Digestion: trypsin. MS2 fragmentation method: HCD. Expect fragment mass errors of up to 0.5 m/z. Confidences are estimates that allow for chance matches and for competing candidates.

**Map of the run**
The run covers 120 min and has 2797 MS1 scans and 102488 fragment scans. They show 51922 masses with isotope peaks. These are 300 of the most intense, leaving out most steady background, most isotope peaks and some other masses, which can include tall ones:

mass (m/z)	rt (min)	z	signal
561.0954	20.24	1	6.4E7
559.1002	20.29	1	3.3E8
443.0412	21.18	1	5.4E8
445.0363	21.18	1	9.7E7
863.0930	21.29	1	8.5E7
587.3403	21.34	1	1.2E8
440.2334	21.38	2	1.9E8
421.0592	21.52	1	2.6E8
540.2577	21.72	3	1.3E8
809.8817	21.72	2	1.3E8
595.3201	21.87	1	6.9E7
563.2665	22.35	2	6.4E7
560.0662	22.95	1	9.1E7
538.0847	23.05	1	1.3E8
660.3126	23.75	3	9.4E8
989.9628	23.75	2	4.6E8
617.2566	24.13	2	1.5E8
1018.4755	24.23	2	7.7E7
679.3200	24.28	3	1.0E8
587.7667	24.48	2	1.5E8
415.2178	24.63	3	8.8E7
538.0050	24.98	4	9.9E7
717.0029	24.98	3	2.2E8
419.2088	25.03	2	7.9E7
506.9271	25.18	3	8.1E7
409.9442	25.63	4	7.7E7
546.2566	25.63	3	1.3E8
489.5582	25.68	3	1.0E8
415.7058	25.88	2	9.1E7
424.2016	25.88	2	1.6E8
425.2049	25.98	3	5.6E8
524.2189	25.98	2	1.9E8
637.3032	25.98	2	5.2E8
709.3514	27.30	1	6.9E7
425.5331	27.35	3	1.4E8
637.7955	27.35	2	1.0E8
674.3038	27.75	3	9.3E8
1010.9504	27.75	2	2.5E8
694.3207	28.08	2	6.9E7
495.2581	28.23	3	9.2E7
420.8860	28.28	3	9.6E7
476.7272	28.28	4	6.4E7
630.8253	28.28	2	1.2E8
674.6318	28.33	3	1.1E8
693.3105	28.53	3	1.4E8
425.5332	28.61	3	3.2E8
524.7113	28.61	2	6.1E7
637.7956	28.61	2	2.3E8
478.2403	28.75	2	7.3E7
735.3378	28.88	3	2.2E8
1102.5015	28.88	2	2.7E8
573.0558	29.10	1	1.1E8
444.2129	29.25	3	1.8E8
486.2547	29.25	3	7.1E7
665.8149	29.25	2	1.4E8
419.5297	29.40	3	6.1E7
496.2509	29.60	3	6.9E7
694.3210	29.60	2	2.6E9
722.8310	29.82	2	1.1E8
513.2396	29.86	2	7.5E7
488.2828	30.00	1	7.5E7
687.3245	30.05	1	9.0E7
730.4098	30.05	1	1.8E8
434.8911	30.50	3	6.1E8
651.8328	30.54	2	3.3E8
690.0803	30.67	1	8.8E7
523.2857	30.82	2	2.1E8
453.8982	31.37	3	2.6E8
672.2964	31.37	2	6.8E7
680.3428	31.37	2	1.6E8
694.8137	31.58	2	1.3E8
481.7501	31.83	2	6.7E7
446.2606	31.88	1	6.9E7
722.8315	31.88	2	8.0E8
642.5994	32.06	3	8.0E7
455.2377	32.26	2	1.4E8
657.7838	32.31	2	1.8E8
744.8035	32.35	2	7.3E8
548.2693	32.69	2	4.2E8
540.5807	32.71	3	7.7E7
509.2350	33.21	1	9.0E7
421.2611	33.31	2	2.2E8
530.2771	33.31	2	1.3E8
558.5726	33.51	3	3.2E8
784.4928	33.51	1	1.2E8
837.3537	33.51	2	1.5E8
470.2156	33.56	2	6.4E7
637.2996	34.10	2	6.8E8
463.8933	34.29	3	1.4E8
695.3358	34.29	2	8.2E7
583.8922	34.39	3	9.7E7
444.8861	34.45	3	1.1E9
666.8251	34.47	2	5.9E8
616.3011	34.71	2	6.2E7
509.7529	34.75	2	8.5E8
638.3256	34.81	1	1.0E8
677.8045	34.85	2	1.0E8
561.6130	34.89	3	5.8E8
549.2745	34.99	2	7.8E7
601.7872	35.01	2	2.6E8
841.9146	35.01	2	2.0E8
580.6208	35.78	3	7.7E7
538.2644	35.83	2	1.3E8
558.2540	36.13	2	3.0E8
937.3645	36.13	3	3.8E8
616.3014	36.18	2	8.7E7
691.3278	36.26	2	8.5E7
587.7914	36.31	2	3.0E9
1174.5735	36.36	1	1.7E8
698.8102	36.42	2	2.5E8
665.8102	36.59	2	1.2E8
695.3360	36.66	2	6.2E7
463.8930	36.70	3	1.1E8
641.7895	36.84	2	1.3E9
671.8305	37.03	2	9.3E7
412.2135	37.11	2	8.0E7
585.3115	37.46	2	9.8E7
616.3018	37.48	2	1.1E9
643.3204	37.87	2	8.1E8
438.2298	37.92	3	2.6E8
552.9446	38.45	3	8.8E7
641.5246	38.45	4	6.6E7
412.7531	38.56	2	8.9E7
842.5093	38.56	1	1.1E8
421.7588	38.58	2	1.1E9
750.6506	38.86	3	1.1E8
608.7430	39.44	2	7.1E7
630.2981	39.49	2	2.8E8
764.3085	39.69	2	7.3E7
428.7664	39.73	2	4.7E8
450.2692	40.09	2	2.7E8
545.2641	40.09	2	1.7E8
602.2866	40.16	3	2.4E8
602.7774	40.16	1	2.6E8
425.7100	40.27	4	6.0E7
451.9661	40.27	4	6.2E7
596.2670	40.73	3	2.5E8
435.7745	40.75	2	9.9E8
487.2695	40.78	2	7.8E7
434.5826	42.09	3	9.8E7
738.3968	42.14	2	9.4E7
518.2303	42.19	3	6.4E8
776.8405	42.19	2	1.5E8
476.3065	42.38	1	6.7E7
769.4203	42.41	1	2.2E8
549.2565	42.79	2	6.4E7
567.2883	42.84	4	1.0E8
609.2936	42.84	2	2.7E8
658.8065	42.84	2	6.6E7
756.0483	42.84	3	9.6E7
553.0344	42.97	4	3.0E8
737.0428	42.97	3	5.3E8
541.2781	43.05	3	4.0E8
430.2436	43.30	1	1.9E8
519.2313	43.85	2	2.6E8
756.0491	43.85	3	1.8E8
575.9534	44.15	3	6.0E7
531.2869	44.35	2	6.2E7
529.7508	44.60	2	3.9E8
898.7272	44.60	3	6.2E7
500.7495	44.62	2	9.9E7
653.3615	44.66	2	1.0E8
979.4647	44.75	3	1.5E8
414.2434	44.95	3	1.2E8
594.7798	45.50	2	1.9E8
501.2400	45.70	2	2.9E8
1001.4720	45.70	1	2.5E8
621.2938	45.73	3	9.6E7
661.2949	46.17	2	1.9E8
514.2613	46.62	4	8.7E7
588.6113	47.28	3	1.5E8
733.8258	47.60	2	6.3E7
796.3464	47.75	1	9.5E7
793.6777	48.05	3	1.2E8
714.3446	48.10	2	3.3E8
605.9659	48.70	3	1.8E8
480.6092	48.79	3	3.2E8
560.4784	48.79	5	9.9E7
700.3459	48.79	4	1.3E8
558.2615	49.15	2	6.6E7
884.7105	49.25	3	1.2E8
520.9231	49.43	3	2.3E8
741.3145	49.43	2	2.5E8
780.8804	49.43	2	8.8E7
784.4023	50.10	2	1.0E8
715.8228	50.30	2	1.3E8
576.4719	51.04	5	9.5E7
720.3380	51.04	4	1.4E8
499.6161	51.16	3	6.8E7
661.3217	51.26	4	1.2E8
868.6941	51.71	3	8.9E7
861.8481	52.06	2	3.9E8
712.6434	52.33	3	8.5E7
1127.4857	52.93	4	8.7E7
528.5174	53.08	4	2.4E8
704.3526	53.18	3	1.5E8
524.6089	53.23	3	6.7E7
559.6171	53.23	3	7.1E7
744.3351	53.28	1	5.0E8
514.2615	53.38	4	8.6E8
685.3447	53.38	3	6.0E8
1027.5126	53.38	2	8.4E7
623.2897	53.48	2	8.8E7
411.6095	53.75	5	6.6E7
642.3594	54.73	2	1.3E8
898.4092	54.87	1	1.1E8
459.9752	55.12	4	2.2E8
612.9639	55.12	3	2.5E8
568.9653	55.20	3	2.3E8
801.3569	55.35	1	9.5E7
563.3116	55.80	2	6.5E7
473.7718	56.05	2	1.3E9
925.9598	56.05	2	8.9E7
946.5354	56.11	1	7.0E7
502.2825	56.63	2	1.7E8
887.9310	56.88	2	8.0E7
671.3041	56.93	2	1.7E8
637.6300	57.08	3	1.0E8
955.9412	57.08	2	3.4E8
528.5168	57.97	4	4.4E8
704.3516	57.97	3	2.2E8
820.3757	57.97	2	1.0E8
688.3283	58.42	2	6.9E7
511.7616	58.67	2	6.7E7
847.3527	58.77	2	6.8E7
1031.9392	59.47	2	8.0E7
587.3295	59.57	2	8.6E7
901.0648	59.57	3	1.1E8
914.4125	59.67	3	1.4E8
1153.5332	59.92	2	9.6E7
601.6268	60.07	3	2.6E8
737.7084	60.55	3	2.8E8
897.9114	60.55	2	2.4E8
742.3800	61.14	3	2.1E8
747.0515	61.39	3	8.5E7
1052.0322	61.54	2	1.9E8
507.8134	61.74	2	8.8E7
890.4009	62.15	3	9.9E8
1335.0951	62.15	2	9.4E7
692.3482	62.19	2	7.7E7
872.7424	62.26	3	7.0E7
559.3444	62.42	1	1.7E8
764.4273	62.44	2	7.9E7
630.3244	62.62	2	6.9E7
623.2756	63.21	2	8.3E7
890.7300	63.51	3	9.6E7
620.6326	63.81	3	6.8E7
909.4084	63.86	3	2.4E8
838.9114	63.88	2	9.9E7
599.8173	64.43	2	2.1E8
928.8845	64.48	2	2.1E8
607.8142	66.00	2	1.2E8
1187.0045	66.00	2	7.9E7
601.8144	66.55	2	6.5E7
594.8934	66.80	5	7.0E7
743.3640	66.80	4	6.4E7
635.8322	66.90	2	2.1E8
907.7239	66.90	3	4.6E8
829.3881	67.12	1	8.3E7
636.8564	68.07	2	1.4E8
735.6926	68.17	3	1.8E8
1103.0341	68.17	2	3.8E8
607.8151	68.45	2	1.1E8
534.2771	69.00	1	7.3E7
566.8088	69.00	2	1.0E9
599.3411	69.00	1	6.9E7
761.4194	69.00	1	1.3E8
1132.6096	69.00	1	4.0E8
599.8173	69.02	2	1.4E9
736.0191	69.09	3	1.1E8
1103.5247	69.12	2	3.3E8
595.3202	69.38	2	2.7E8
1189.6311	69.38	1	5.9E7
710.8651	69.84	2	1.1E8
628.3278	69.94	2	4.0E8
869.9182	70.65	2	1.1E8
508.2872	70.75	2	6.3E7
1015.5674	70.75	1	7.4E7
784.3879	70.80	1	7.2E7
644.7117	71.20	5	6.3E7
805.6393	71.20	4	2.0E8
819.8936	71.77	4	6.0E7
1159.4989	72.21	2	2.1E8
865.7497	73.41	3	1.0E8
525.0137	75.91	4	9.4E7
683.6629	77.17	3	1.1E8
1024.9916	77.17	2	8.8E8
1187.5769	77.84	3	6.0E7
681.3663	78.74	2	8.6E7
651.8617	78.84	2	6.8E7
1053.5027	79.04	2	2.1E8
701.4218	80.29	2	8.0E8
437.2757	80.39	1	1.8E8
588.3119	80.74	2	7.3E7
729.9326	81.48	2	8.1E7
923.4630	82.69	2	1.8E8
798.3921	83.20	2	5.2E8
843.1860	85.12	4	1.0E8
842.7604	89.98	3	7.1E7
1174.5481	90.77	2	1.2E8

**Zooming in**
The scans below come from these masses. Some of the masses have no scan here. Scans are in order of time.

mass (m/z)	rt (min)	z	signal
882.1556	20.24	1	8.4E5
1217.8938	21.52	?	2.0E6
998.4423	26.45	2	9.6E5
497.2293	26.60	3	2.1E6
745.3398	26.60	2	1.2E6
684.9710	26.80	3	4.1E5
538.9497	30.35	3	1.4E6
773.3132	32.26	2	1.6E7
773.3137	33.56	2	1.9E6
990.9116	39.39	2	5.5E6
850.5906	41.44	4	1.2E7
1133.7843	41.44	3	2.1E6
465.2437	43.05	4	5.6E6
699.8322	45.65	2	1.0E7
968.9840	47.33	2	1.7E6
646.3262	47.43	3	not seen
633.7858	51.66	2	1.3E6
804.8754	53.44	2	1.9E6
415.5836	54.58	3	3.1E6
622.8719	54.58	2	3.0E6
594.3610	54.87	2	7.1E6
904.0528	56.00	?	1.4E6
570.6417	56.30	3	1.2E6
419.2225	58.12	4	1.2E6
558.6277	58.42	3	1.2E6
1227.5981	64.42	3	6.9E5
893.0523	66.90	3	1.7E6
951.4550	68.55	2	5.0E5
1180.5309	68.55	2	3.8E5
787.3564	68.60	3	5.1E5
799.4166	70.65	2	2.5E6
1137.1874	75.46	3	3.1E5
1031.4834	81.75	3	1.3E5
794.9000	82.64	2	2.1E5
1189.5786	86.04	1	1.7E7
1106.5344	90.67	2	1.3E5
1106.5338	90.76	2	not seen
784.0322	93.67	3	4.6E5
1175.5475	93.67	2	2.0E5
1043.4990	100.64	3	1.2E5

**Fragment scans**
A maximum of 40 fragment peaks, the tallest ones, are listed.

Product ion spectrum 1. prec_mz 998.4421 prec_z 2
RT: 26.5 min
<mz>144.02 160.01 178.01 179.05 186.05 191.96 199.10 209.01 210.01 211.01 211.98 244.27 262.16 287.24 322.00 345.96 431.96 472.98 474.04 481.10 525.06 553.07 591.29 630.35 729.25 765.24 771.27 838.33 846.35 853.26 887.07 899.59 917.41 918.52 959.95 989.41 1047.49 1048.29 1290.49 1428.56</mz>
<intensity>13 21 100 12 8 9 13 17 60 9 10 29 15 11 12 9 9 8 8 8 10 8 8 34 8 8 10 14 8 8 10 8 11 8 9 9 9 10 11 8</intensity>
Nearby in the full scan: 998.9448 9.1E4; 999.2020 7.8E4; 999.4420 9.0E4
Ranked matches:
* AHIC(+57.02)SHEEDAGVVC(+57.02)AGQR (confidence 90%)
Ion assignments: b2+ = 209.01, b3+ = 322.00, y5+ = 591.29, y7-H2O+ = 771.27, y15++ or b16-H2O++ = 838.33, y8+ = 846.35, y9+ = 917.41, y9+ M+1 = 918.52, p-H2O++ = 989.41, y12+ = 1290.49

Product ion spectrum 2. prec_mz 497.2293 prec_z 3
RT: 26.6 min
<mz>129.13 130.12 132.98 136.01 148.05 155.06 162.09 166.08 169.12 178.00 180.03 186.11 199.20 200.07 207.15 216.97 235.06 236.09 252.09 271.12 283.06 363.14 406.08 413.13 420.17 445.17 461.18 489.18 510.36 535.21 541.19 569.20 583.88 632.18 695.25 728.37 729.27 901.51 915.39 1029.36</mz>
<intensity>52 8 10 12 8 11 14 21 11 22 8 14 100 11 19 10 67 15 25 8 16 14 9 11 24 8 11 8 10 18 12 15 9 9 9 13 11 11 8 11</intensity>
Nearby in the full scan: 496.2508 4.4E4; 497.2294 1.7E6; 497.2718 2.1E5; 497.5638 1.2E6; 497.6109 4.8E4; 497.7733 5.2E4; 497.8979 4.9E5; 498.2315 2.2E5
Ranked matches:
* LIPHNGYC(+57.02)DGKSE (confidence 99%)
Ion assignments: imm. Y = 136.01, y1+ = 148.05, a2+ = 199.20, y2-H2O+ = 216.97, y2+ = 235.06, y3+ = 363.14, y4+ = 420.17, b4+ = 461.18, y5+ = 535.21, y10++ = 583.88, y11++ or b6+ = 632.18, y6+ = 695.25, y8+ = 915.39, y9+ = 1029.36

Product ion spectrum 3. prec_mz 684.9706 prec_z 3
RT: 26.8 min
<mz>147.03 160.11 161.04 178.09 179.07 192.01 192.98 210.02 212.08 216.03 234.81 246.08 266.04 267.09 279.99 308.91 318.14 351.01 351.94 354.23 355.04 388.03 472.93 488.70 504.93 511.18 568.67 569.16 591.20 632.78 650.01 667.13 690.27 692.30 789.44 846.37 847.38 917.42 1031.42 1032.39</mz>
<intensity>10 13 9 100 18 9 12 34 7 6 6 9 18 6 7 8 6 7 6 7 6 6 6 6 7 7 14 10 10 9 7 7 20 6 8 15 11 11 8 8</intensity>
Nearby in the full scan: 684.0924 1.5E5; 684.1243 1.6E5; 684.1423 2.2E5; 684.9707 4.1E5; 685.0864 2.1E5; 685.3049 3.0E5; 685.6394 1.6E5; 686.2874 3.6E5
Ranked matches:
* (+57.02)-AHIC(+57.02)SHEEDAGVVC(+57.02)AGQR (confidence 35%)
* AH(+57.02)IC(+57.02)SHEEDAGVVC(+57.02)AGQR (confidence 25%)
* AHIC(+57.02)SH(+57.02)EEDAGVVC(+57.02)AGQR (confidence 5%)
* something unlisted (confidence 35%)
These differ only in where the modification sits.
Ion assignments (top candidate): y4++ = 216.03, b2+ = 266.04, b9++ = 568.67, y5+ = 591.20, b11++ = 632.78, y6+ = 690.27, y7+ = 789.44, y8+ = 846.37, y9+ = 917.42

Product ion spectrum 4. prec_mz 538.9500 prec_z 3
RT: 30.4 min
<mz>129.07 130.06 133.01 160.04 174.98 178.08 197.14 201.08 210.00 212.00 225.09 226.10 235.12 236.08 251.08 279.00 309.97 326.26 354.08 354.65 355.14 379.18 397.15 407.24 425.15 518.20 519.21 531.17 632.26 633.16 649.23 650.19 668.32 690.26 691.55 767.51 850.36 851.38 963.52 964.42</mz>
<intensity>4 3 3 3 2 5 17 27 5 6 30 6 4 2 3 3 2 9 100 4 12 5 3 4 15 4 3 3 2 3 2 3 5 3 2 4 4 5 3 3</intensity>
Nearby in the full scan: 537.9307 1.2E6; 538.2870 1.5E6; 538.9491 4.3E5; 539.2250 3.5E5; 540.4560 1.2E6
Ranked matches:
* HPQEASVVVHQVER (confidence 85%)
* something unlisted (confidence 15%)
Ion assignments: y1+ = 174.98, b2+ = 235.12, y4+ = 531.17, b6-H2O+ = 632.26, b6-NH3+ = 633.16, b6+ = 650.19, y5+ = 668.32, y6+ = 767.51

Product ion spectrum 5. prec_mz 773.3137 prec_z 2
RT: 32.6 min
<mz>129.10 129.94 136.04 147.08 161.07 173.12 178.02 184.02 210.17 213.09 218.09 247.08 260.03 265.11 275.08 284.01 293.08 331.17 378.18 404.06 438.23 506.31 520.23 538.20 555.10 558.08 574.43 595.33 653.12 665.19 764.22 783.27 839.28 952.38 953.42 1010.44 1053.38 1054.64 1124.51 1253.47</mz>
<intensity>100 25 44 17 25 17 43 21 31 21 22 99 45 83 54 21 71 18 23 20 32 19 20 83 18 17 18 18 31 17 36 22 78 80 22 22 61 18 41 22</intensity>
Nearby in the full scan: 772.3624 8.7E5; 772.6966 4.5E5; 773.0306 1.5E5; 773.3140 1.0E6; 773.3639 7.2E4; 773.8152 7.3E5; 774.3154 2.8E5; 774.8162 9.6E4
Ranked matches:
* EYEATLE(+57.02)DC(+57.02)C(+57.02)AK (confidence 70%)
* EYEATLED(+57.02)C(+57.02)C(+57.02)AK (confidence 5%)
* something unlisted (confidence 25%)
These differ only in where the modification sits.
Ion assignments (top candidate): y1-H2O+ = 129.10, imm. Y = 136.04, y1+ = 147.08, y2+ = 218.09, a2+ = 265.11, b2-H2O+ = 275.08, b2+ = 293.08, y3+ = 378.18, b3-H2O+ = 404.06, y4-H2O+ = 520.23, y4+ = 538.20, y5+ = 653.12, p-H2O++ = 764.22, y6+ = 839.28, y7+ = 952.38, y7+ M+1 = 953.42, y8+ = 1053.38, y9+ = 1124.51, y10+ = 1253.47

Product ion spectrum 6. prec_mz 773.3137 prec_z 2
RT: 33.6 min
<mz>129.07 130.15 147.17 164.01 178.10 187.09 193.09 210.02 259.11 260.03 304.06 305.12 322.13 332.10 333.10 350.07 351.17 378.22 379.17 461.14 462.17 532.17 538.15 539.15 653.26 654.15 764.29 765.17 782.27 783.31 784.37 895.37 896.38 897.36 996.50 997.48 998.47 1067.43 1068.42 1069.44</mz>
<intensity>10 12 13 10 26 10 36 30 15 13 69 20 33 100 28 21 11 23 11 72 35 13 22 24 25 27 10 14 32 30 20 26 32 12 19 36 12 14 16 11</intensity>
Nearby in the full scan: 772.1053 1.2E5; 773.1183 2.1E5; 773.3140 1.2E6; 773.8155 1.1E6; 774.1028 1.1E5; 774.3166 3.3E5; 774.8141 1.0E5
Ranked matches:
* E(+57.02)YEATLEDC(+57.02)C(+57.02)AK (confidence 85%)
* something unlisted (confidence 15%)
Ion assignments: y1-H2O+ = 129.07, y1-NH3+ = 130.15, y1+ = 147.17, a2+ = 322.13, b2-H2O+ = 332.10, b2+ = 350.07, y3+ = 378.22, b3-H2O+ = 461.14, b4-H2O+ = 532.17, y4+ = 538.15, y5+ = 653.26, y6+ = 782.27, y7+ = 895.37, y8+ = 996.50, y9+ = 1067.43

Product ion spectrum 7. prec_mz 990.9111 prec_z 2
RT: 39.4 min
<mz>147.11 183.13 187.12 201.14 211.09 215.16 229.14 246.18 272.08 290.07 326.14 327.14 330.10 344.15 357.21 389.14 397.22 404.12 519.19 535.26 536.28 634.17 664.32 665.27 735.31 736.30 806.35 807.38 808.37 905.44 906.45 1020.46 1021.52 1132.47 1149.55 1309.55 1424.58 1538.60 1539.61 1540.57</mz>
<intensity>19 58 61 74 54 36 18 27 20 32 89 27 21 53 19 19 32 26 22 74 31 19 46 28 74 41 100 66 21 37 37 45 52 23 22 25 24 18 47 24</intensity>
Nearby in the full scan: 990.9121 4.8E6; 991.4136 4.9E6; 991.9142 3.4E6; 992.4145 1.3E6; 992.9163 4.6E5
Ranked matches:
* EVDVDDC(+57.02)QDVAAEC(+57.02)EVK (confidence 99%)
Ion assignments: y1+ = 147.11, a2+ = 201.14, b2-H2O+ = 211.09, b2+ = 229.14, y2+ = 246.18, b3-H2O+ = 326.14, b3+ = 344.15, y3-H2O+ = 357.21, y4+ = 535.26, y4+ M+1 = 536.28, y5+ = 664.32, y6+ = 735.31, y6+ M+1 = 736.30, y7+ = 806.35, y7+ M+1 = 807.38, y8+ = 905.44, y9+ = 1020.46, y13+ = 1538.60

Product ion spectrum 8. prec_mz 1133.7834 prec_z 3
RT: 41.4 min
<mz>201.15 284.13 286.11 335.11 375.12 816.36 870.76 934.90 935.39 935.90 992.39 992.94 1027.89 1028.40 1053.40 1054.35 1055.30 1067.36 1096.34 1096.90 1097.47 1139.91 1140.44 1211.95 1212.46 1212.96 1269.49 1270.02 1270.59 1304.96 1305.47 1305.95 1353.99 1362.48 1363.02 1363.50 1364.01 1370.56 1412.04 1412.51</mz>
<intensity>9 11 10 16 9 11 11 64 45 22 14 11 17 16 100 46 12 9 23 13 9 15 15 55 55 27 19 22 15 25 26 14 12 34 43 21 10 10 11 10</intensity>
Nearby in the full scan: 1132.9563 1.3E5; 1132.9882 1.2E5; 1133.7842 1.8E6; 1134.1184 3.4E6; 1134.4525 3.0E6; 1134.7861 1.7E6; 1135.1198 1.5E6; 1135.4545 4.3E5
Ranked matches:
* LSTDC(+57.02)VDADGSSHADGAEWTRDPC(+57.02)TAC(+57.02)EC(+57.02)R (confidence 90%)
Ion assignments: b2+ = 201.15, b3-H2O+ = 284.13, y2+ = 335.11, y13++ or y23+++ = 870.76, y15++ = 934.90, y16++ = 992.39, y17++ = 1027.89, y8+ = 1053.40, y8+ M+1 = 1054.35, y28+++ = 1067.36, y18++ = 1096.90, y19++ = 1139.91, y21++ = 1211.95, y22++ = 1269.49, y23++ = 1305.47, y24++ = 1363.02, y25++ = 1412.04

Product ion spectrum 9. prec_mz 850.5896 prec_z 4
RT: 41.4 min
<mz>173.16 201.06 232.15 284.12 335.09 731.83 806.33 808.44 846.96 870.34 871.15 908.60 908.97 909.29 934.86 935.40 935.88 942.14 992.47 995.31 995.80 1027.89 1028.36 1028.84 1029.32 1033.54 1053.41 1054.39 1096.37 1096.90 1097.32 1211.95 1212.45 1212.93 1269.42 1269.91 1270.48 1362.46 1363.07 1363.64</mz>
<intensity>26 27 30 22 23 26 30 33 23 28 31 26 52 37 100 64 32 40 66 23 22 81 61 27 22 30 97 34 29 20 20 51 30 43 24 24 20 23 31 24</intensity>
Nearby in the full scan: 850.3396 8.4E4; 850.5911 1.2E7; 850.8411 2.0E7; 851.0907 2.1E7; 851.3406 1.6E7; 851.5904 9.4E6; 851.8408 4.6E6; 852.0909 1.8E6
Same neutral mass as scan 8, in a different charge state and at about the same time. Recurring here: that scan's y2+, y8+, y15++, y16++, y17++, y18++, y21++ and y22++.
Ranked matches:
* LSTDC(+57.02)VDADGSSHADGAEWTRDPC(+57.02)TAC(+57.02)EC(+57.02)R (confidence 99%)
Ion assignments: a2+ = 173.16, b2+ = 201.06, b3-H2O+ = 284.12, y2+ = 335.09, y12++ = 806.33, y21+++ = 808.44, y22+++ = 846.96, y13++ = 871.15, y24+++ = 908.97, y15++ = 934.86, y25+++ = 942.14, y16++ = 992.47, y26+++ = 995.31, y17++ = 1027.89, y27+++ = 1033.54, y8+ = 1053.41, y8+ M+1 = 1054.39, y18++ = 1096.90, y21++ = 1211.95, y22++ = 1269.42, y24++ = 1362.46

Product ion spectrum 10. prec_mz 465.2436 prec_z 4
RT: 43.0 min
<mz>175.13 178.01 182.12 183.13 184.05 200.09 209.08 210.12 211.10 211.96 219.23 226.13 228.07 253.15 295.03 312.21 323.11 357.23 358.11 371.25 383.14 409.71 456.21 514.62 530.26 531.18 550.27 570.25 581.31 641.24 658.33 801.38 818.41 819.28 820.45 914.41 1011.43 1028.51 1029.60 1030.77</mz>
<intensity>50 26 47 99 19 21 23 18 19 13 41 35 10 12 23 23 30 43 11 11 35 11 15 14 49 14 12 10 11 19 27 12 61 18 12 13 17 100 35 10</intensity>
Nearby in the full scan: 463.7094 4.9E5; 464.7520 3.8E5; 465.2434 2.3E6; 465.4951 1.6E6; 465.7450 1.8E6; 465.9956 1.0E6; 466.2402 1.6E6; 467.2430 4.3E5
Ranked matches:
* QVFVNNKPIC(+57.02)QFAHR (confidence 99%)
Ion assignments: y1+ = 175.13, a2+ = 200.09, b2-NH3+ = 211.10, b2+ = 228.07, y2+ = 312.21, b3-H2O+ = 357.23, b3-H2O+ M+1 = 358.11, y3+ = 383.14, y6++ = 409.71, b4-H2O+ or b8-NH3++ = 456.21, y8++ = 514.62, y4+ = 530.26, y4+ M+1 = 531.18, y5-NH3+ = 641.24, y5+ = 658.33, y6-NH3+ = 801.38, y6+ = 818.41, y6+ M+1 = 819.28, y7-NH3+ = 914.41, y8-NH3+ = 1011.43, y8+ = 1028.51, y8+ M+1 = 1029.60

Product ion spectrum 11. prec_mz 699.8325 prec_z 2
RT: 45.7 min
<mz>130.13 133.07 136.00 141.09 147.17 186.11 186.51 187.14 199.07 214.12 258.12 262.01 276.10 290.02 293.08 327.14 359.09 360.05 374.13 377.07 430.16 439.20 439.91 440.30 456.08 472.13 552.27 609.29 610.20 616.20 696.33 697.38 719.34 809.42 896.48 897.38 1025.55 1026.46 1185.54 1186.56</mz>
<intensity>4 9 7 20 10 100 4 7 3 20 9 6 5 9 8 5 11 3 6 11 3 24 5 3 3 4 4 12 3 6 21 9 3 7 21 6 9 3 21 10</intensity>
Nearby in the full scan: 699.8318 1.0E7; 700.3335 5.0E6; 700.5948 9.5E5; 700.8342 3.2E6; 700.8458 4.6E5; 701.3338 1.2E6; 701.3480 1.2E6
Ranked matches:
* (+57.02)-GVC(+57.02)ESISGIYEK (confidence 70%)
* something unlisted (confidence 30%)
Ion assignments: y1-NH3+ = 130.13, imm. Y = 136.00, y1+ = 147.17, a2+ = 186.11, b2+ = 214.12, y2-H2O+ = 258.12, y2+ = 276.10, b3+ = 374.13, y3+ = 439.20, y8-H2O++ = 439.91, y4+ = 552.27, y5+ = 609.29, y5+ M+1 = 610.20, y6+ = 696.33, y6+ M+1 = 697.38, y7+ = 809.42, y8+ = 896.48, y8+ M+1 = 897.38, y9+ = 1025.55, y9+ M+1 = 1026.46, y10+ = 1185.54, y10+ M+1 = 1186.56

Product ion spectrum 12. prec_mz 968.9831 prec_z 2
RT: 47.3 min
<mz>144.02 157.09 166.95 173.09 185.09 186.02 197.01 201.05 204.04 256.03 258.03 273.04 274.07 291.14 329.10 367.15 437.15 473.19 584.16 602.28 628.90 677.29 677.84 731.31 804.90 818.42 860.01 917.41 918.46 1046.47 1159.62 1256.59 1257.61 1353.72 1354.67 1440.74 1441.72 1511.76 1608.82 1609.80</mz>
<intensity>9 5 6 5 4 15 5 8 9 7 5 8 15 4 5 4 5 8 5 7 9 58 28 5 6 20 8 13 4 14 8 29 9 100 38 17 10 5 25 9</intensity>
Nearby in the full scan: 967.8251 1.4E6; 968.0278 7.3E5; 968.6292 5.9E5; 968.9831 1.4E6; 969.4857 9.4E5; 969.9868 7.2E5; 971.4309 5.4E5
Ranked matches:
* AEQPASPPLEVSEEQVAR (confidence 99%)
Ion assignments: y1-H2O+ = 157.09, a2+ = 173.09, b2+ = 201.05, b3+ = 329.10, y4+ = 473.19, b6+ = 584.16, y5+ = 602.28, y11++ = 628.90, y12++ = 677.29, y6+ = 731.31, y15++ = 804.90, y7+ = 818.42, y16-H2O++ = 860.01, y8+ = 917.41, y8+ M+1 = 918.46, y9+ = 1046.47, y10+ = 1159.62, y11+ = 1256.59, y11+ M+1 = 1257.61, y12+ = 1353.72, y12+ M+1 = 1354.67, y13+ = 1440.74, y13+ M+1 = 1441.72, y14+ = 1511.76, y15+ = 1608.82, y15+ M+1 = 1609.80

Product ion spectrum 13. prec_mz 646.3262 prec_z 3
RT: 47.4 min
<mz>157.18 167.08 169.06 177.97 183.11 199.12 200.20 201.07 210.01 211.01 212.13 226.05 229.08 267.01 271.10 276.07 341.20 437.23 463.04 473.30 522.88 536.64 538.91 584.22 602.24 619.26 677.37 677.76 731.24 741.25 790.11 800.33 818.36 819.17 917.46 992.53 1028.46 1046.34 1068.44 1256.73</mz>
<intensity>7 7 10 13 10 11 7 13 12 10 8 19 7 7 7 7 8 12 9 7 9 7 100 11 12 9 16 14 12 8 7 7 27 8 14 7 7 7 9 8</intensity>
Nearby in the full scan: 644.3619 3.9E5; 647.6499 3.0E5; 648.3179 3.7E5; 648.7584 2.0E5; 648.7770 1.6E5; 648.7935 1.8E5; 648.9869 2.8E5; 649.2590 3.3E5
Same neutral mass as scan 12, in a different charge state and at about the same time. The peaks in common include scan 12's y4+, y5+, y6+, y7+, y8+, y9+, y11+ and y12++.
Ranked matches:
* AEQPASPPLEVSEEQVAR (confidence 50%)
* QSEPAAPPLEVSEEQVAR (confidence 45%)
The evidence is split between these peptides.
Ion assignments (top candidate): y1-H2O+ = 157.18, b2-H2O+ = 183.11, b2+ = 201.07, y2-NH3+ = 229.08, b7++ = 341.20, b9-H2O++ = 437.23, y4+ = 473.30, b6+ = 584.22, y5+ = 602.24, y12++ = 677.37, y6+ = 731.24, y7-H2O+ = 800.33, y7+ = 818.36, y7+ M+1 = 819.17, y8+ = 917.46, y9-H2O+ = 1028.46, y9+ = 1046.34, y11+ = 1256.73

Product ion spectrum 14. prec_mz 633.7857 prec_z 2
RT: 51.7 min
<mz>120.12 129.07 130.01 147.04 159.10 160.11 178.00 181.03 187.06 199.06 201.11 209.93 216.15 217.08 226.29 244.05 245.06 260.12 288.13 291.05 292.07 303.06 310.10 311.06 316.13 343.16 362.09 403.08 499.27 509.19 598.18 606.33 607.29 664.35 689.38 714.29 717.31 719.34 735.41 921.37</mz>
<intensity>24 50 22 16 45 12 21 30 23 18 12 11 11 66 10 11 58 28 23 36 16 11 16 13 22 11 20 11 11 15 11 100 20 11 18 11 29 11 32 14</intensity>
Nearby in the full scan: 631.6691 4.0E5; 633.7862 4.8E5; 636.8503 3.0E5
Ranked matches:
* DETWEPFASGK (confidence 99%)
Ion assignments: imm. F = 120.12, y1-H2O+ = 129.07, y1+ = 147.04, imm. W = 159.10, y2-NH3+ = 187.06, a2+ = 217.08, b2+ = 245.06, y3+ = 291.05, y4+ = 362.09, y5+ = 509.19, y6+ = 606.33, y6+ M+1 = 607.29, y7-H2O+ = 717.31, y7+ = 735.41, y8+ = 921.37

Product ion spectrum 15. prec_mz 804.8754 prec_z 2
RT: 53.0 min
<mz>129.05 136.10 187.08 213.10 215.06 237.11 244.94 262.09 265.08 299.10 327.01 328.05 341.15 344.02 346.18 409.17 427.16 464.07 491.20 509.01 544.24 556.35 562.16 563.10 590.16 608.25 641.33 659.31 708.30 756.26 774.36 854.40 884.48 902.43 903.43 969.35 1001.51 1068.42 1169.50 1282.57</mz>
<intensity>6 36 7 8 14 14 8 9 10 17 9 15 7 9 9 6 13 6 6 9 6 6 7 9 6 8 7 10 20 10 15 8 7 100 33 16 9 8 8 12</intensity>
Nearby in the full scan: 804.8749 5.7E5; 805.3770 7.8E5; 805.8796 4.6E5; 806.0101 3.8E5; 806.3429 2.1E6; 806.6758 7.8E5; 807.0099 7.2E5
Ranked matches:
* VDETYVPPPFSDDK (confidence 99%)
Ion assignments: y1-H2O+ = 129.05, imm. Y = 136.10, a2+ = 187.08, b2+ = 215.06, y2-NH3+ = 244.94, y2+ = 262.09, b3+ = 344.02, b4-H2O+ = 427.16, y4+ = 464.07, b5-H2O+ = 590.16, b5+ = 608.25, y6+ = 708.30, y8-H2O+ = 884.48, y8+ = 902.43, y8+ M+1 = 903.43, y9+ = 1001.51

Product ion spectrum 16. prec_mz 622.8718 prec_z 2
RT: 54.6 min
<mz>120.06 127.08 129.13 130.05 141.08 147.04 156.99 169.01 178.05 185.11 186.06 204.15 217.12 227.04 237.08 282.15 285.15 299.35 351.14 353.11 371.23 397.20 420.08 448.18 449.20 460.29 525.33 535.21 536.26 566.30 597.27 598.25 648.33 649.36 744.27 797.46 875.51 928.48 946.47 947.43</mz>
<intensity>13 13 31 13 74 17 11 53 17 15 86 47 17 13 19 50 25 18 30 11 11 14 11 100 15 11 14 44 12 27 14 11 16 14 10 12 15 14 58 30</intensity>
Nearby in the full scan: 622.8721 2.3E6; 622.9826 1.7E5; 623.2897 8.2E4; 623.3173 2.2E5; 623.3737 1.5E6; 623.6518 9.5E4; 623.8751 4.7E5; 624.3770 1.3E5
Ranked matches:
* IK(+57.02)ANLLSPFGK (confidence 85%)
* (+57.02)-IKANLLSPFGK (confidence 5%)
These differ only in where the modification sits.
Ion assignments (top candidate): imm. F = 120.06, y1-H2O+ = 129.13, y1+ = 147.04, y2-H2O+ = 186.06, y2+ = 204.15, b2-NH3+ = 282.15, y3+ = 351.14, b3-NH3+ = 353.11, y4+ = 448.18, y4+ M+1 = 449.20, y5+ = 535.21, y5+ M+1 = 536.26, y10++ = 566.30, b5+ = 597.27, y6+ = 648.33, b7+ = 797.46, y8+ = 875.51, y9-H2O+ = 928.48, y9+ = 946.47, y9+ M+1 = 947.43

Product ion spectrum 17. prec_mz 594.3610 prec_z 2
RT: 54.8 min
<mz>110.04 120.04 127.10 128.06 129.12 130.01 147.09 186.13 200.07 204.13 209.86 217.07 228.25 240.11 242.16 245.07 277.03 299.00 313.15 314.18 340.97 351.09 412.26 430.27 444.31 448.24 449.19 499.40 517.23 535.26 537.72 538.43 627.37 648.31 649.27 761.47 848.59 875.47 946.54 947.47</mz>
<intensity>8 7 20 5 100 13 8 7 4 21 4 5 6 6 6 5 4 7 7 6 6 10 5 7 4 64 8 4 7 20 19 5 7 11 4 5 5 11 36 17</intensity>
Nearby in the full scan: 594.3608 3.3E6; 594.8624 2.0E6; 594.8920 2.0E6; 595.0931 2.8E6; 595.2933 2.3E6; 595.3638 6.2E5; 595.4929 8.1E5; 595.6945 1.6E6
Against scan 16, the neutral mass is about 57.02 Da lighter. Shared peaks include scan 16's y1+, y2+, y3+, y4+, y5+, y6+, y8+ and y9+. Moved by the same mass, divided by the ion's charge: that scan's y10++ to 537.72.
Ranked matches:
* IKANLLSPFGK (confidence 99%)
Ion assignments: imm. F = 120.04, y1-H2O+ = 129.12, y1+ = 147.09, y2-H2O+ = 186.13, y2+ = 204.13, b2+ = 242.16, b3+ = 313.15, y3+ = 351.09, y4-H2O+ = 430.27, y4+ = 448.24, y4+ M+1 = 449.19, y5-H2O+ = 517.23, y5+ = 535.26, y10++ = 537.72, y6+ = 648.31, y6+ M+1 = 649.27, y7+ = 761.47, y8+ = 875.47, y9+ = 946.54, y9+ M+1 = 947.47

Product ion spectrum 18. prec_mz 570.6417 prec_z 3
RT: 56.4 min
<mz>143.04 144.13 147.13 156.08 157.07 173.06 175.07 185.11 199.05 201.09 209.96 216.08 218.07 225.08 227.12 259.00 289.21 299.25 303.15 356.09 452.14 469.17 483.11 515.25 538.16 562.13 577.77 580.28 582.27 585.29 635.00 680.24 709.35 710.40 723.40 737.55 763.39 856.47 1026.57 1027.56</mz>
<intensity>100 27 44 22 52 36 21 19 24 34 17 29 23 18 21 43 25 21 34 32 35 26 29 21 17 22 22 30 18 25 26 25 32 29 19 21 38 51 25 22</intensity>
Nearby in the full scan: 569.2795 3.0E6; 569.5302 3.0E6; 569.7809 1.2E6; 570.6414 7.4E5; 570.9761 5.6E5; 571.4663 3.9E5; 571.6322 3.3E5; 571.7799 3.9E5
Ranked matches:
* SPEELKGIFEKYAAK (confidence 99%)
Ion assignments: y1+ = 147.13, a2+ = 157.07, b2+ = 185.11, y2-NH3+ = 201.09, y2+ = 218.07, y3+ = 289.21, y4+ = 452.14, b5-H2O+ = 538.16, y10++ = 577.77, y5+ = 580.28, y6+ = 709.35, b7-H2O+ = 723.40, y13++ = 763.39, y7+ = 856.47, y9+ = 1026.57

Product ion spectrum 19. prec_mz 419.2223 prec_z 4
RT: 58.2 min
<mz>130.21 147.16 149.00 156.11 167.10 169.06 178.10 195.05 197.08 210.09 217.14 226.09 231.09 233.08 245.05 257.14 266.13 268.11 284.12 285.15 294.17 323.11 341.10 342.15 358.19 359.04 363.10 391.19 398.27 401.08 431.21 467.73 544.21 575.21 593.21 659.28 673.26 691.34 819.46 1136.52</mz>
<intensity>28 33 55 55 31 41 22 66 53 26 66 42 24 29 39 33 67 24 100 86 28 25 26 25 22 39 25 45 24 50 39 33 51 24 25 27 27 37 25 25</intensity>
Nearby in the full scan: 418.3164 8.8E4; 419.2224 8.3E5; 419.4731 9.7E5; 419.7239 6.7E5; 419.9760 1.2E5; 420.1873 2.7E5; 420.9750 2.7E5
Ranked matches:
* VPPPFSDDKFIFHK (confidence 99%)
Ion assignments: y1+ = 147.16, a2+ = 169.06, b2+ = 197.08, a3+ or y2-H2O+ = 266.13, y2+ = 284.12, b3+ = 294.17, b4+ = 391.19, y3+ = 431.21, y7++ = 467.73, y4+ = 544.21, y5-H2O+ = 673.26, y5+ = 691.34, y6+ = 819.46, y9+ = 1136.52

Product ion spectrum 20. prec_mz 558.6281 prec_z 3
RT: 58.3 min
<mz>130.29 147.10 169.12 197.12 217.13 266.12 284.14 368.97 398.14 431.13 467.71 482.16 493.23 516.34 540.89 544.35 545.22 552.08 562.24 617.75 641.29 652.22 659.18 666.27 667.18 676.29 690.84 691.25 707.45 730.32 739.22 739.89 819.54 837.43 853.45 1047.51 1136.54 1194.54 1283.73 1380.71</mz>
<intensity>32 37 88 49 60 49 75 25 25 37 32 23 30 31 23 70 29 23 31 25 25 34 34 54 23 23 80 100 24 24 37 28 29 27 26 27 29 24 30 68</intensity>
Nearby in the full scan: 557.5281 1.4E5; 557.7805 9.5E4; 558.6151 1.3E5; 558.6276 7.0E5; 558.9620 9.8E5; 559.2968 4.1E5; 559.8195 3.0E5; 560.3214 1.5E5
The same neutral mass as scan 19, at another charge and at about the same time. Shared peaks include that scan's b2+, y1+, y2+, y3+, y4+, y6+, y7++ and y9+.
Ranked matches:
* VPPPFSDDKFIFHK (confidence 99%)
Ion assignments: y1+ = 147.10, a2+ = 169.12, b2+ = 197.12, y2-H2O+ or a3+ = 266.12, y2+ = 284.14, y3+ = 431.13, y7++ = 467.71, y12+++ = 493.23, y4+ = 544.35, y4+ M+1 = 545.22, y11++ = 690.84, y12-H2O++ = 730.32, y12++ = 739.22, y6+ = 819.54, b8-H2O+ = 837.43, y9+ = 1136.54, y10+ = 1283.73, y11+ = 1380.71

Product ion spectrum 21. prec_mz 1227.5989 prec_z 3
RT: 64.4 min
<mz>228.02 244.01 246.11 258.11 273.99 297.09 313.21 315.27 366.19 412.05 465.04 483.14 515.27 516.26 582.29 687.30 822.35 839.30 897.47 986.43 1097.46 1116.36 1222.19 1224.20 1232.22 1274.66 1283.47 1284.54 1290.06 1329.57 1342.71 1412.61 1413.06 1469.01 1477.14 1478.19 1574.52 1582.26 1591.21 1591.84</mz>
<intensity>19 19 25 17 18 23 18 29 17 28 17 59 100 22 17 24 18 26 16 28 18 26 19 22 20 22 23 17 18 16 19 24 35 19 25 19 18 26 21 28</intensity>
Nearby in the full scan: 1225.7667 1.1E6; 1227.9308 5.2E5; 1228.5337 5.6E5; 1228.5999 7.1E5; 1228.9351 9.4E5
Ranked matches:
* EGGASVVQEPELEGSRQELDVEKVEGELGDGPDVK (confidence 90%)
Ion assignments: b3+ = 244.01, y2+ = 246.11, y5++ = 258.11, b4-H2O+ = 297.09, b6-H2O+ = 483.14, y5+ = 515.27, y5+ M+1 = 516.26, b7-H2O+ = 582.29, y7+ = 687.30, b9-H2O+ = 839.30, y10+ = 986.43, b24-H2O++ = 1274.66, b24++ = 1283.47, y13+ = 1342.71, y26++ = 1413.06, y27++ = 1477.14, y29-NH3++ or y29-H2O++ = 1582.26, y29++ = 1591.21

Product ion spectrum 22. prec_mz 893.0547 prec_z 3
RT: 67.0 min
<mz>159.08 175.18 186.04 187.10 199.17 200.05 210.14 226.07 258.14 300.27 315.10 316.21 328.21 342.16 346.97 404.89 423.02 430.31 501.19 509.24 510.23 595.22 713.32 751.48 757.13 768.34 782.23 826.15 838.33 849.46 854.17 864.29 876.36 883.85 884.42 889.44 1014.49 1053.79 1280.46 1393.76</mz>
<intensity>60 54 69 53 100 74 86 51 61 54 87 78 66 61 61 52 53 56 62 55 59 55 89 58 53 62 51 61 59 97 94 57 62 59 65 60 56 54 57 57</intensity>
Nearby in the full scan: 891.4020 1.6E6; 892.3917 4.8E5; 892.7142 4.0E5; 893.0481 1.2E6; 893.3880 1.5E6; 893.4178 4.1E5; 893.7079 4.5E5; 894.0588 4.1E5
Ranked matches: none found

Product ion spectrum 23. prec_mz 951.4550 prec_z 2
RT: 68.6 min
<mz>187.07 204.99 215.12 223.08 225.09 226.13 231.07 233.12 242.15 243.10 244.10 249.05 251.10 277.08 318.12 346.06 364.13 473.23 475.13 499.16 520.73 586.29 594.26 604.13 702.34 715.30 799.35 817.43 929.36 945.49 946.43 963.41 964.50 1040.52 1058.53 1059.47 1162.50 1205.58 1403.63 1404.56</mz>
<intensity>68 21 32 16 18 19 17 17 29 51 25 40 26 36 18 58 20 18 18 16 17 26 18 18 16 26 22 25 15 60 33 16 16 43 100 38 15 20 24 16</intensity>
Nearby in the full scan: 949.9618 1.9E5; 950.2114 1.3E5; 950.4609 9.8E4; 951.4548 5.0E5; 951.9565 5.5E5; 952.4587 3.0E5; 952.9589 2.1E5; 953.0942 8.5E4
Ranked matches:
* LQDKTETELFESYIEG (confidence 99%)
Ion assignments: y2-H2O+ = 187.07, y2+ = 204.99, b2-NH3+ = 225.09, b2+ = 242.15, y3+ = 318.12, b8++ = 473.23, b5+ = 586.29, b6+ = 715.30, b7-NH3+ = 799.35, b8+ = 945.49, b8+ M+1 = 946.43, b9-H2O+ = 1040.52, b9+ = 1058.53, b9+ M+1 = 1059.47, b10+ = 1205.58, b12-H2O+ = 1403.63, b12-H2O+ M+1 = 1404.56

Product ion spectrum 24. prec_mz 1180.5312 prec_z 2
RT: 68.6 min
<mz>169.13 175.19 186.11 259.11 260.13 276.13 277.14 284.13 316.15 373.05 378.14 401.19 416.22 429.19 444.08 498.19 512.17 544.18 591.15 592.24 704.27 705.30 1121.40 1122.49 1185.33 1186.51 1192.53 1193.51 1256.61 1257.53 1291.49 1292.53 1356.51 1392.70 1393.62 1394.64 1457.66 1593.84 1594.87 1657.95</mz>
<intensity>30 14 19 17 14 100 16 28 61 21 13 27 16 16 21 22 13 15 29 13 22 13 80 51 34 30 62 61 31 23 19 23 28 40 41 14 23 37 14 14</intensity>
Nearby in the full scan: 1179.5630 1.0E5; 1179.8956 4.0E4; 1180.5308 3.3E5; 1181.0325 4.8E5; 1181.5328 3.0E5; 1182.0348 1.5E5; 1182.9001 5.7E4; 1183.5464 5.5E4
Ranked matches:
* C(+57.02)DPAFLSITVAPENYM(+15.99)GSDTR (confidence 90%)
Ion assignments: y1+ = 175.19, y2-NH3+ = 259.11, y2+ = 276.13, b3+ = 373.05, a4+ = 416.22, b4+ = 444.08, b5+ = 591.15, b5+ M+1 = 592.24, b6+ = 704.27, y10+ = 1185.33, y10+ M+1 = 1186.51, y11+ = 1256.61, y11+ M+1 = 1257.53

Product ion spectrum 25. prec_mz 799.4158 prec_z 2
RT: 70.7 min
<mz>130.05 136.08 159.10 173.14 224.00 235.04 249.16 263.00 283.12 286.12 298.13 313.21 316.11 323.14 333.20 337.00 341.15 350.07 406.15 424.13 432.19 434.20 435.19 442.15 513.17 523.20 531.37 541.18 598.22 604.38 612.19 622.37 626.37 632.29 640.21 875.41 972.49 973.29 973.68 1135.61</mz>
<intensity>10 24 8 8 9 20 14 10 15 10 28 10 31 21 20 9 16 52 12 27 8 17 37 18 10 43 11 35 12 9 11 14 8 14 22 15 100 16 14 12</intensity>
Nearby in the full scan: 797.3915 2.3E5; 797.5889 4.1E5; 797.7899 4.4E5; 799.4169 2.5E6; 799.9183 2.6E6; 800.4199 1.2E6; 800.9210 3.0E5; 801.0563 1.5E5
Ranked matches:
* ISDFYPGSVTVVWK (confidence 99%)
Ion assignments: y1-NH3+ = 130.05, imm. Y = 136.08, imm. W = 159.10, a2+ = 173.14, b3-H2O+ = 298.13, b3+ = 316.11, y2+ = 333.20, y3+ = 432.19, a4+ = 435.19, y4+ = 531.37, a5+ = 598.22, b5+ = 626.37, y5+ = 632.29, y8+ = 875.41, y9+ = 972.49, y9+ M+1 = 973.29, y10+ = 1135.61

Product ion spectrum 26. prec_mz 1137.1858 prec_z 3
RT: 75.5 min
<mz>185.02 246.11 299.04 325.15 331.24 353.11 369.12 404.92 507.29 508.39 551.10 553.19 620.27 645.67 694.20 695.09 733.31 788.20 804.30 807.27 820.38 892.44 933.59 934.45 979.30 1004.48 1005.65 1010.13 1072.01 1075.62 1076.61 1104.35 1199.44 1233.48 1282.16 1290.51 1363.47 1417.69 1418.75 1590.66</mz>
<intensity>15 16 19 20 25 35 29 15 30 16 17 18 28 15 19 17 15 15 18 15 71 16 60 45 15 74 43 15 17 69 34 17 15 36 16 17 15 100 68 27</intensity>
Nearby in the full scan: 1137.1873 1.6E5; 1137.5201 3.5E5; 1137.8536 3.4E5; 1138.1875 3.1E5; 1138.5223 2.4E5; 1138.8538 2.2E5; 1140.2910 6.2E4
Ranked matches:
* SDPVGDLAHC(+57.02)FYSGTVNGDPSSAAALSLC(+57.02)EGVR (confidence 90%)
Ion assignments: b2-H2O+ = 185.02, y3+ = 331.24, b6-H2O+ = 553.19, y5+ = 620.27, y6+ = 733.31, b15++ = 804.30, y7+ = 820.38, b9+ = 892.44, y8+ = 933.59, y8+ M+1 = 934.45, y9+ = 1004.48, y9+ M+1 = 1005.65, y10+ = 1075.62, y10+ M+1 = 1076.61, b11+ = 1199.44, y12+ = 1233.48, y26++ = 1363.47, y14+ = 1417.69, y14+ M+1 = 1418.75, b15-NH3+ = 1590.66

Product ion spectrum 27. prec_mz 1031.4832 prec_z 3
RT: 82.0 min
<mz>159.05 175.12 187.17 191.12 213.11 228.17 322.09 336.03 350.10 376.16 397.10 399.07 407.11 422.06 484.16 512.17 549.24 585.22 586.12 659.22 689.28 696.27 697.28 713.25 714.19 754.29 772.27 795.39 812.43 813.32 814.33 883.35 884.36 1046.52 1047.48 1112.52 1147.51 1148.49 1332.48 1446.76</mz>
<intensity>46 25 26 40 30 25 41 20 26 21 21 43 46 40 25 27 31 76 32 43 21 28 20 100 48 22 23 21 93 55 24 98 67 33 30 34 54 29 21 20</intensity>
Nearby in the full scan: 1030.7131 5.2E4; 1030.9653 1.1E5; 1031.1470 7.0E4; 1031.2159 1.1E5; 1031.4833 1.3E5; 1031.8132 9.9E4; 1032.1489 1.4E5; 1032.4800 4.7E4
Ranked matches:
* EPEGAWGRQSGSGPQSSGPSC(+57.02)PGRAAPAPTR (confidence 60%)
* something unlisted (confidence 40%)
Ion assignments: imm. W = 159.05, y1+ = 175.12, y3++ = 187.17, b5+ = 484.16, b15-NH3++ or b15-H2O++ = 754.29, b8+ = 883.35, b8+ M+1 = 884.36

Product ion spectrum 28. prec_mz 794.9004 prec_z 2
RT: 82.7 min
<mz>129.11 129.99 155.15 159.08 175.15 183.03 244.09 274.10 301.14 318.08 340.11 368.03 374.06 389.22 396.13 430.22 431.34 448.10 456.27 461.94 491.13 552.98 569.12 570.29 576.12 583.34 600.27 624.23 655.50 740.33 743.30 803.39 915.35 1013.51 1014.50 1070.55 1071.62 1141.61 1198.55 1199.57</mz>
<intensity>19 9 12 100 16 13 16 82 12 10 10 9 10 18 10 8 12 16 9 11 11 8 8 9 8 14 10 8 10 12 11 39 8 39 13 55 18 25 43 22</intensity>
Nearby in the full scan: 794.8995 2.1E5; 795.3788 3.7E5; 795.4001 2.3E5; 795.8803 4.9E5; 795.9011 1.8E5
Ranked matches:
* FGWGAGPIWLDDVR (confidence 99%)
Ion assignments: imm. W = 159.08, y1+ = 175.15, y2+ = 274.10, y3+ = 389.22, b4-H2O+ = 430.22, b4+ = 448.10, a5+ = 491.13, b6+ = 576.12, y5-NH3+ or y11++ = 600.27, y6+ = 803.39, y8+ = 1013.51, y8+ M+1 = 1014.50, y9+ = 1070.55, y9+ M+1 = 1071.62, y10+ = 1141.61, y11+ = 1198.55, y11+ M+1 = 1199.57

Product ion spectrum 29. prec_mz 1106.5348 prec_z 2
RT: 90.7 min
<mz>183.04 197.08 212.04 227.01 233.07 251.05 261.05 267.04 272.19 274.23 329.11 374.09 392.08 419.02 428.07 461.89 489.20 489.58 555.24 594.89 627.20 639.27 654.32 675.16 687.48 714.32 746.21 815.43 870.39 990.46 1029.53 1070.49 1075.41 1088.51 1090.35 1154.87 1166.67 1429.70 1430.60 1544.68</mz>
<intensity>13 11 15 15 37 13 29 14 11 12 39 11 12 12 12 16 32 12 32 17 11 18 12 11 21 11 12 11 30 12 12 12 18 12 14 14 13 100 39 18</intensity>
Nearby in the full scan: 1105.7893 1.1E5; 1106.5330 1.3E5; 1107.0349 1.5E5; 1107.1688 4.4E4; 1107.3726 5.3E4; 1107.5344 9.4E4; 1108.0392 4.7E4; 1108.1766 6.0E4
Ranked matches:
* FFPYLDPFDSISEVPEPGR (confidence 90%)
Ion assignments: a2+ = 267.04, y3+ = 329.11, b3-H2O+ = 374.09, b3+ = 392.08, y5+ or b4+ = 555.24, y6+ = 654.32, y8+ = 870.39, y10+ = 1070.49, y13+ = 1429.70, y13+ M+1 = 1430.60, y14+ = 1544.68

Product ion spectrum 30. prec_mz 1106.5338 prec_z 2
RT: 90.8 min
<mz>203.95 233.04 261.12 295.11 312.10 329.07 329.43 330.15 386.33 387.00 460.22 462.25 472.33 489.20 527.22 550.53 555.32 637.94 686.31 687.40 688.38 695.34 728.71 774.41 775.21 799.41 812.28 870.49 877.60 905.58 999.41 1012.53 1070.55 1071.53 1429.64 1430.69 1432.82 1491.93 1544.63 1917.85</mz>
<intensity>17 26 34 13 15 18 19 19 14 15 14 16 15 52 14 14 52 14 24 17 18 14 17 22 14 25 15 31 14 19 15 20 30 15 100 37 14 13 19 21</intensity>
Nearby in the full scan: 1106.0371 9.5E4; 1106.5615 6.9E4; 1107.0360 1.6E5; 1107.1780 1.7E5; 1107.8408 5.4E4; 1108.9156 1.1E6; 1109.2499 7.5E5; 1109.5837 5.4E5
Same precursor as scan 29 and at about the same time. Shared peaks include that scan's y3+, y8+, y10+, y13+ and y14+.
Ranked matches:
* FFPYLDPFDSISEVPEPGR (confidence 90%)
Ion assignments: b2+ = 295.11, y3-NH3+ = 312.10, y3+ = 329.43, a4+ = 527.22, y5+ or b4+ = 555.32, y8+ = 870.49, a8+ = 999.41, y10+ = 1070.55, y10+ M+1 = 1071.53, y13+ = 1429.64, y13+ M+1 = 1430.69, y14+ = 1544.63, y17+ = 1917.85

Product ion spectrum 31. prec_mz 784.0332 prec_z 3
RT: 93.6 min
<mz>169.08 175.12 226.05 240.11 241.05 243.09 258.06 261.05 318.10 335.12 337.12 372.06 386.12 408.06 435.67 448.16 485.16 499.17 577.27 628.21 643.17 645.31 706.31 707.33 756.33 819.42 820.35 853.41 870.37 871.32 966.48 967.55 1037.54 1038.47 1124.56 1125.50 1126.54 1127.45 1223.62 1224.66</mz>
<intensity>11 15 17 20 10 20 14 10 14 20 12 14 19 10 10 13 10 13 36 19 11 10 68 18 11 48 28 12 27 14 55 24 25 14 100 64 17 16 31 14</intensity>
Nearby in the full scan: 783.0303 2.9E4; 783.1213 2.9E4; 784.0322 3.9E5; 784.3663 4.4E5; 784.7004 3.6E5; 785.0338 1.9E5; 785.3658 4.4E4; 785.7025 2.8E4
Ranked matches:
* EQPAGC(+57.02)LENQVSAFLEEIC(+57.02)R (confidence 99%)
Ion assignments: y1+ = 175.12, b2-H2O+ = 240.11, b2+ = 258.06, y2-NH3+ = 318.10, y2+ = 335.12, b3-H2O+ = 337.12, y3+ = 448.16, y4+ = 577.27, b6+ = 643.17, y5+ = 706.31, y5+ M+1 = 707.33, b7+ = 756.33, y6+ = 819.42, y6+ M+1 = 820.35, y7+ = 966.48, y7+ M+1 = 967.55, y8+ = 1037.54, y8+ M+1 = 1038.47, y9+ = 1124.56, y9+ M+1 = 1125.50, y10+ = 1223.62, y10+ M+1 = 1224.66

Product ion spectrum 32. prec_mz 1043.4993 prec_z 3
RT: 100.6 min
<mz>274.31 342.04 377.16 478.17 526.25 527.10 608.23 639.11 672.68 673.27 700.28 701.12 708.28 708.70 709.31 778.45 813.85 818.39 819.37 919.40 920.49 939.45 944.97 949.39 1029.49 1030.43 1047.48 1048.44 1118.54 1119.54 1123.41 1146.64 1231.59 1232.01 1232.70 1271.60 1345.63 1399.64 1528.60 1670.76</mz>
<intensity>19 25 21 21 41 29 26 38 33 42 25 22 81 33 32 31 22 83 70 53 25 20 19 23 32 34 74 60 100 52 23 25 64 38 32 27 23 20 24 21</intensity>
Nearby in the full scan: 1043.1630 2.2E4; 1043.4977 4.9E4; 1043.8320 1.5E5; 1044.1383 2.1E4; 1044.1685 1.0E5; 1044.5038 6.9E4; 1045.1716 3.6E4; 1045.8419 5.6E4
Ranked matches:
* (+42.01)-AAPDELAFHEFEEAANLLAQTPNETTTR (confidence 99%)
Ion assignments: y3+ = 377.16, y4+ = 478.17, b5+ = 526.25, b12++ = 700.28, y7+ = 818.39, y8+ = 919.40, y8+ M+1 = 920.49, b17++ = 949.39, y9-H2O+ = 1029.49, y9-NH3+ = 1030.43, y9+ = 1047.48, y9+ M+1 = 1048.44, y10+ = 1118.54, y10+ M+1 = 1119.54, b10+ = 1123.41, y11+ = 1231.59, b12+ = 1399.64, b13+ = 1528.60, b15+ = 1670.76

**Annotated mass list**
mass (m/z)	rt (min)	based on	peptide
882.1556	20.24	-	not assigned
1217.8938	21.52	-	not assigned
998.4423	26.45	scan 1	AHIC(+57.02)SHEEDAGVVC(+57.02)AGQR
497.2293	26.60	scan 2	LIPHNGYC(+57.02)DGKSE
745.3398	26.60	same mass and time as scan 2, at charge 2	LIPHNGYC(+57.02)DGKSE
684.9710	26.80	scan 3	(+57.02)-AHIC(+57.02)SHEEDAGVVC(+57.02)AGQR (only a guess)
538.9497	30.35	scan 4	HPQEASVVVHQVER
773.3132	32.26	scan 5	EYEATLE(+57.02)DC(+57.02)C(+57.02)AK (uncertain)
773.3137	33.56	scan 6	E(+57.02)YEATLEDC(+57.02)C(+57.02)AK
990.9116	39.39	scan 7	EVDVDDC(+57.02)QDVAAEC(+57.02)EVK
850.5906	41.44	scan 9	LSTDC(+57.02)VDADGSSHADGAEWTRDPC(+57.02)TAC(+57.02)EC(+57.02)R
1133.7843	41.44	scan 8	LSTDC(+57.02)VDADGSSHADGAEWTRDPC(+57.02)TAC(+57.02)EC(+57.02)R
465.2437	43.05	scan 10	QVFVNNKPIC(+57.02)QFAHR
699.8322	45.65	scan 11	(+57.02)-GVC(+57.02)ESISGIYEK (uncertain)
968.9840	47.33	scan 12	AEQPASPPLEVSEEQVAR
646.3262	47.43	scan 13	AEQPASPPLEVSEEQVAR (uncertain)
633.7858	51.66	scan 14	DETWEPFASGK
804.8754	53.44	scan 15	VDETYVPPPFSDDK
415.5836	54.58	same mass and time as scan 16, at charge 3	IK(+57.02)ANLLSPFGK (site uncertain)
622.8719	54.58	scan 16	IK(+57.02)ANLLSPFGK (site uncertain)
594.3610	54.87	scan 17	IKANLLSPFGK
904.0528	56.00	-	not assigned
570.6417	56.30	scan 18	SPEELKGIFEKYAAK
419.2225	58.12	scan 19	VPPPFSDDKFIFHK
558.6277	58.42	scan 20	VPPPFSDDKFIFHK
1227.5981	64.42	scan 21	EGGASVVQEPELEGSRQELDVEKVEGELGDGPDVK
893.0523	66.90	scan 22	not assigned
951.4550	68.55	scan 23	LQDKTETELFESYIEG
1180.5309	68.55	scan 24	C(+57.02)DPAFLSITVAPENYM(+15.99)GSDTR
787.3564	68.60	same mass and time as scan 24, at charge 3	C(+57.02)DPAFLSITVAPENYM(+15.99)GSDTR
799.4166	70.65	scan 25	ISDFYPGSVTVVWK
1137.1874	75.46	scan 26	SDPVGDLAHC(+57.02)FYSGTVNGDPSSAAALSLC(+57.02)EGVR
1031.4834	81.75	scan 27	EPEGAWGRQSGSGPQSSGPSC(+57.02)PGRAAPAPTR (uncertain)
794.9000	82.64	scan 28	FGWGAGPIWLDDVR
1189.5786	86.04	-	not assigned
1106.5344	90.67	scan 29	FFPYLDPFDSISEVPEPGR
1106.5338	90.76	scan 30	FFPYLDPFDSISEVPEPGR
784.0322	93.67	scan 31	EQPAGC(+57.02)LENQVSAFLEEIC(+57.02)R
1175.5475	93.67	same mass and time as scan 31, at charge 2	EQPAGC(+57.02)LENQVSAFLEEIC(+57.02)R
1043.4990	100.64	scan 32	(+42.01)-AAPDELAFHEFEEAANLLAQTPNETTTR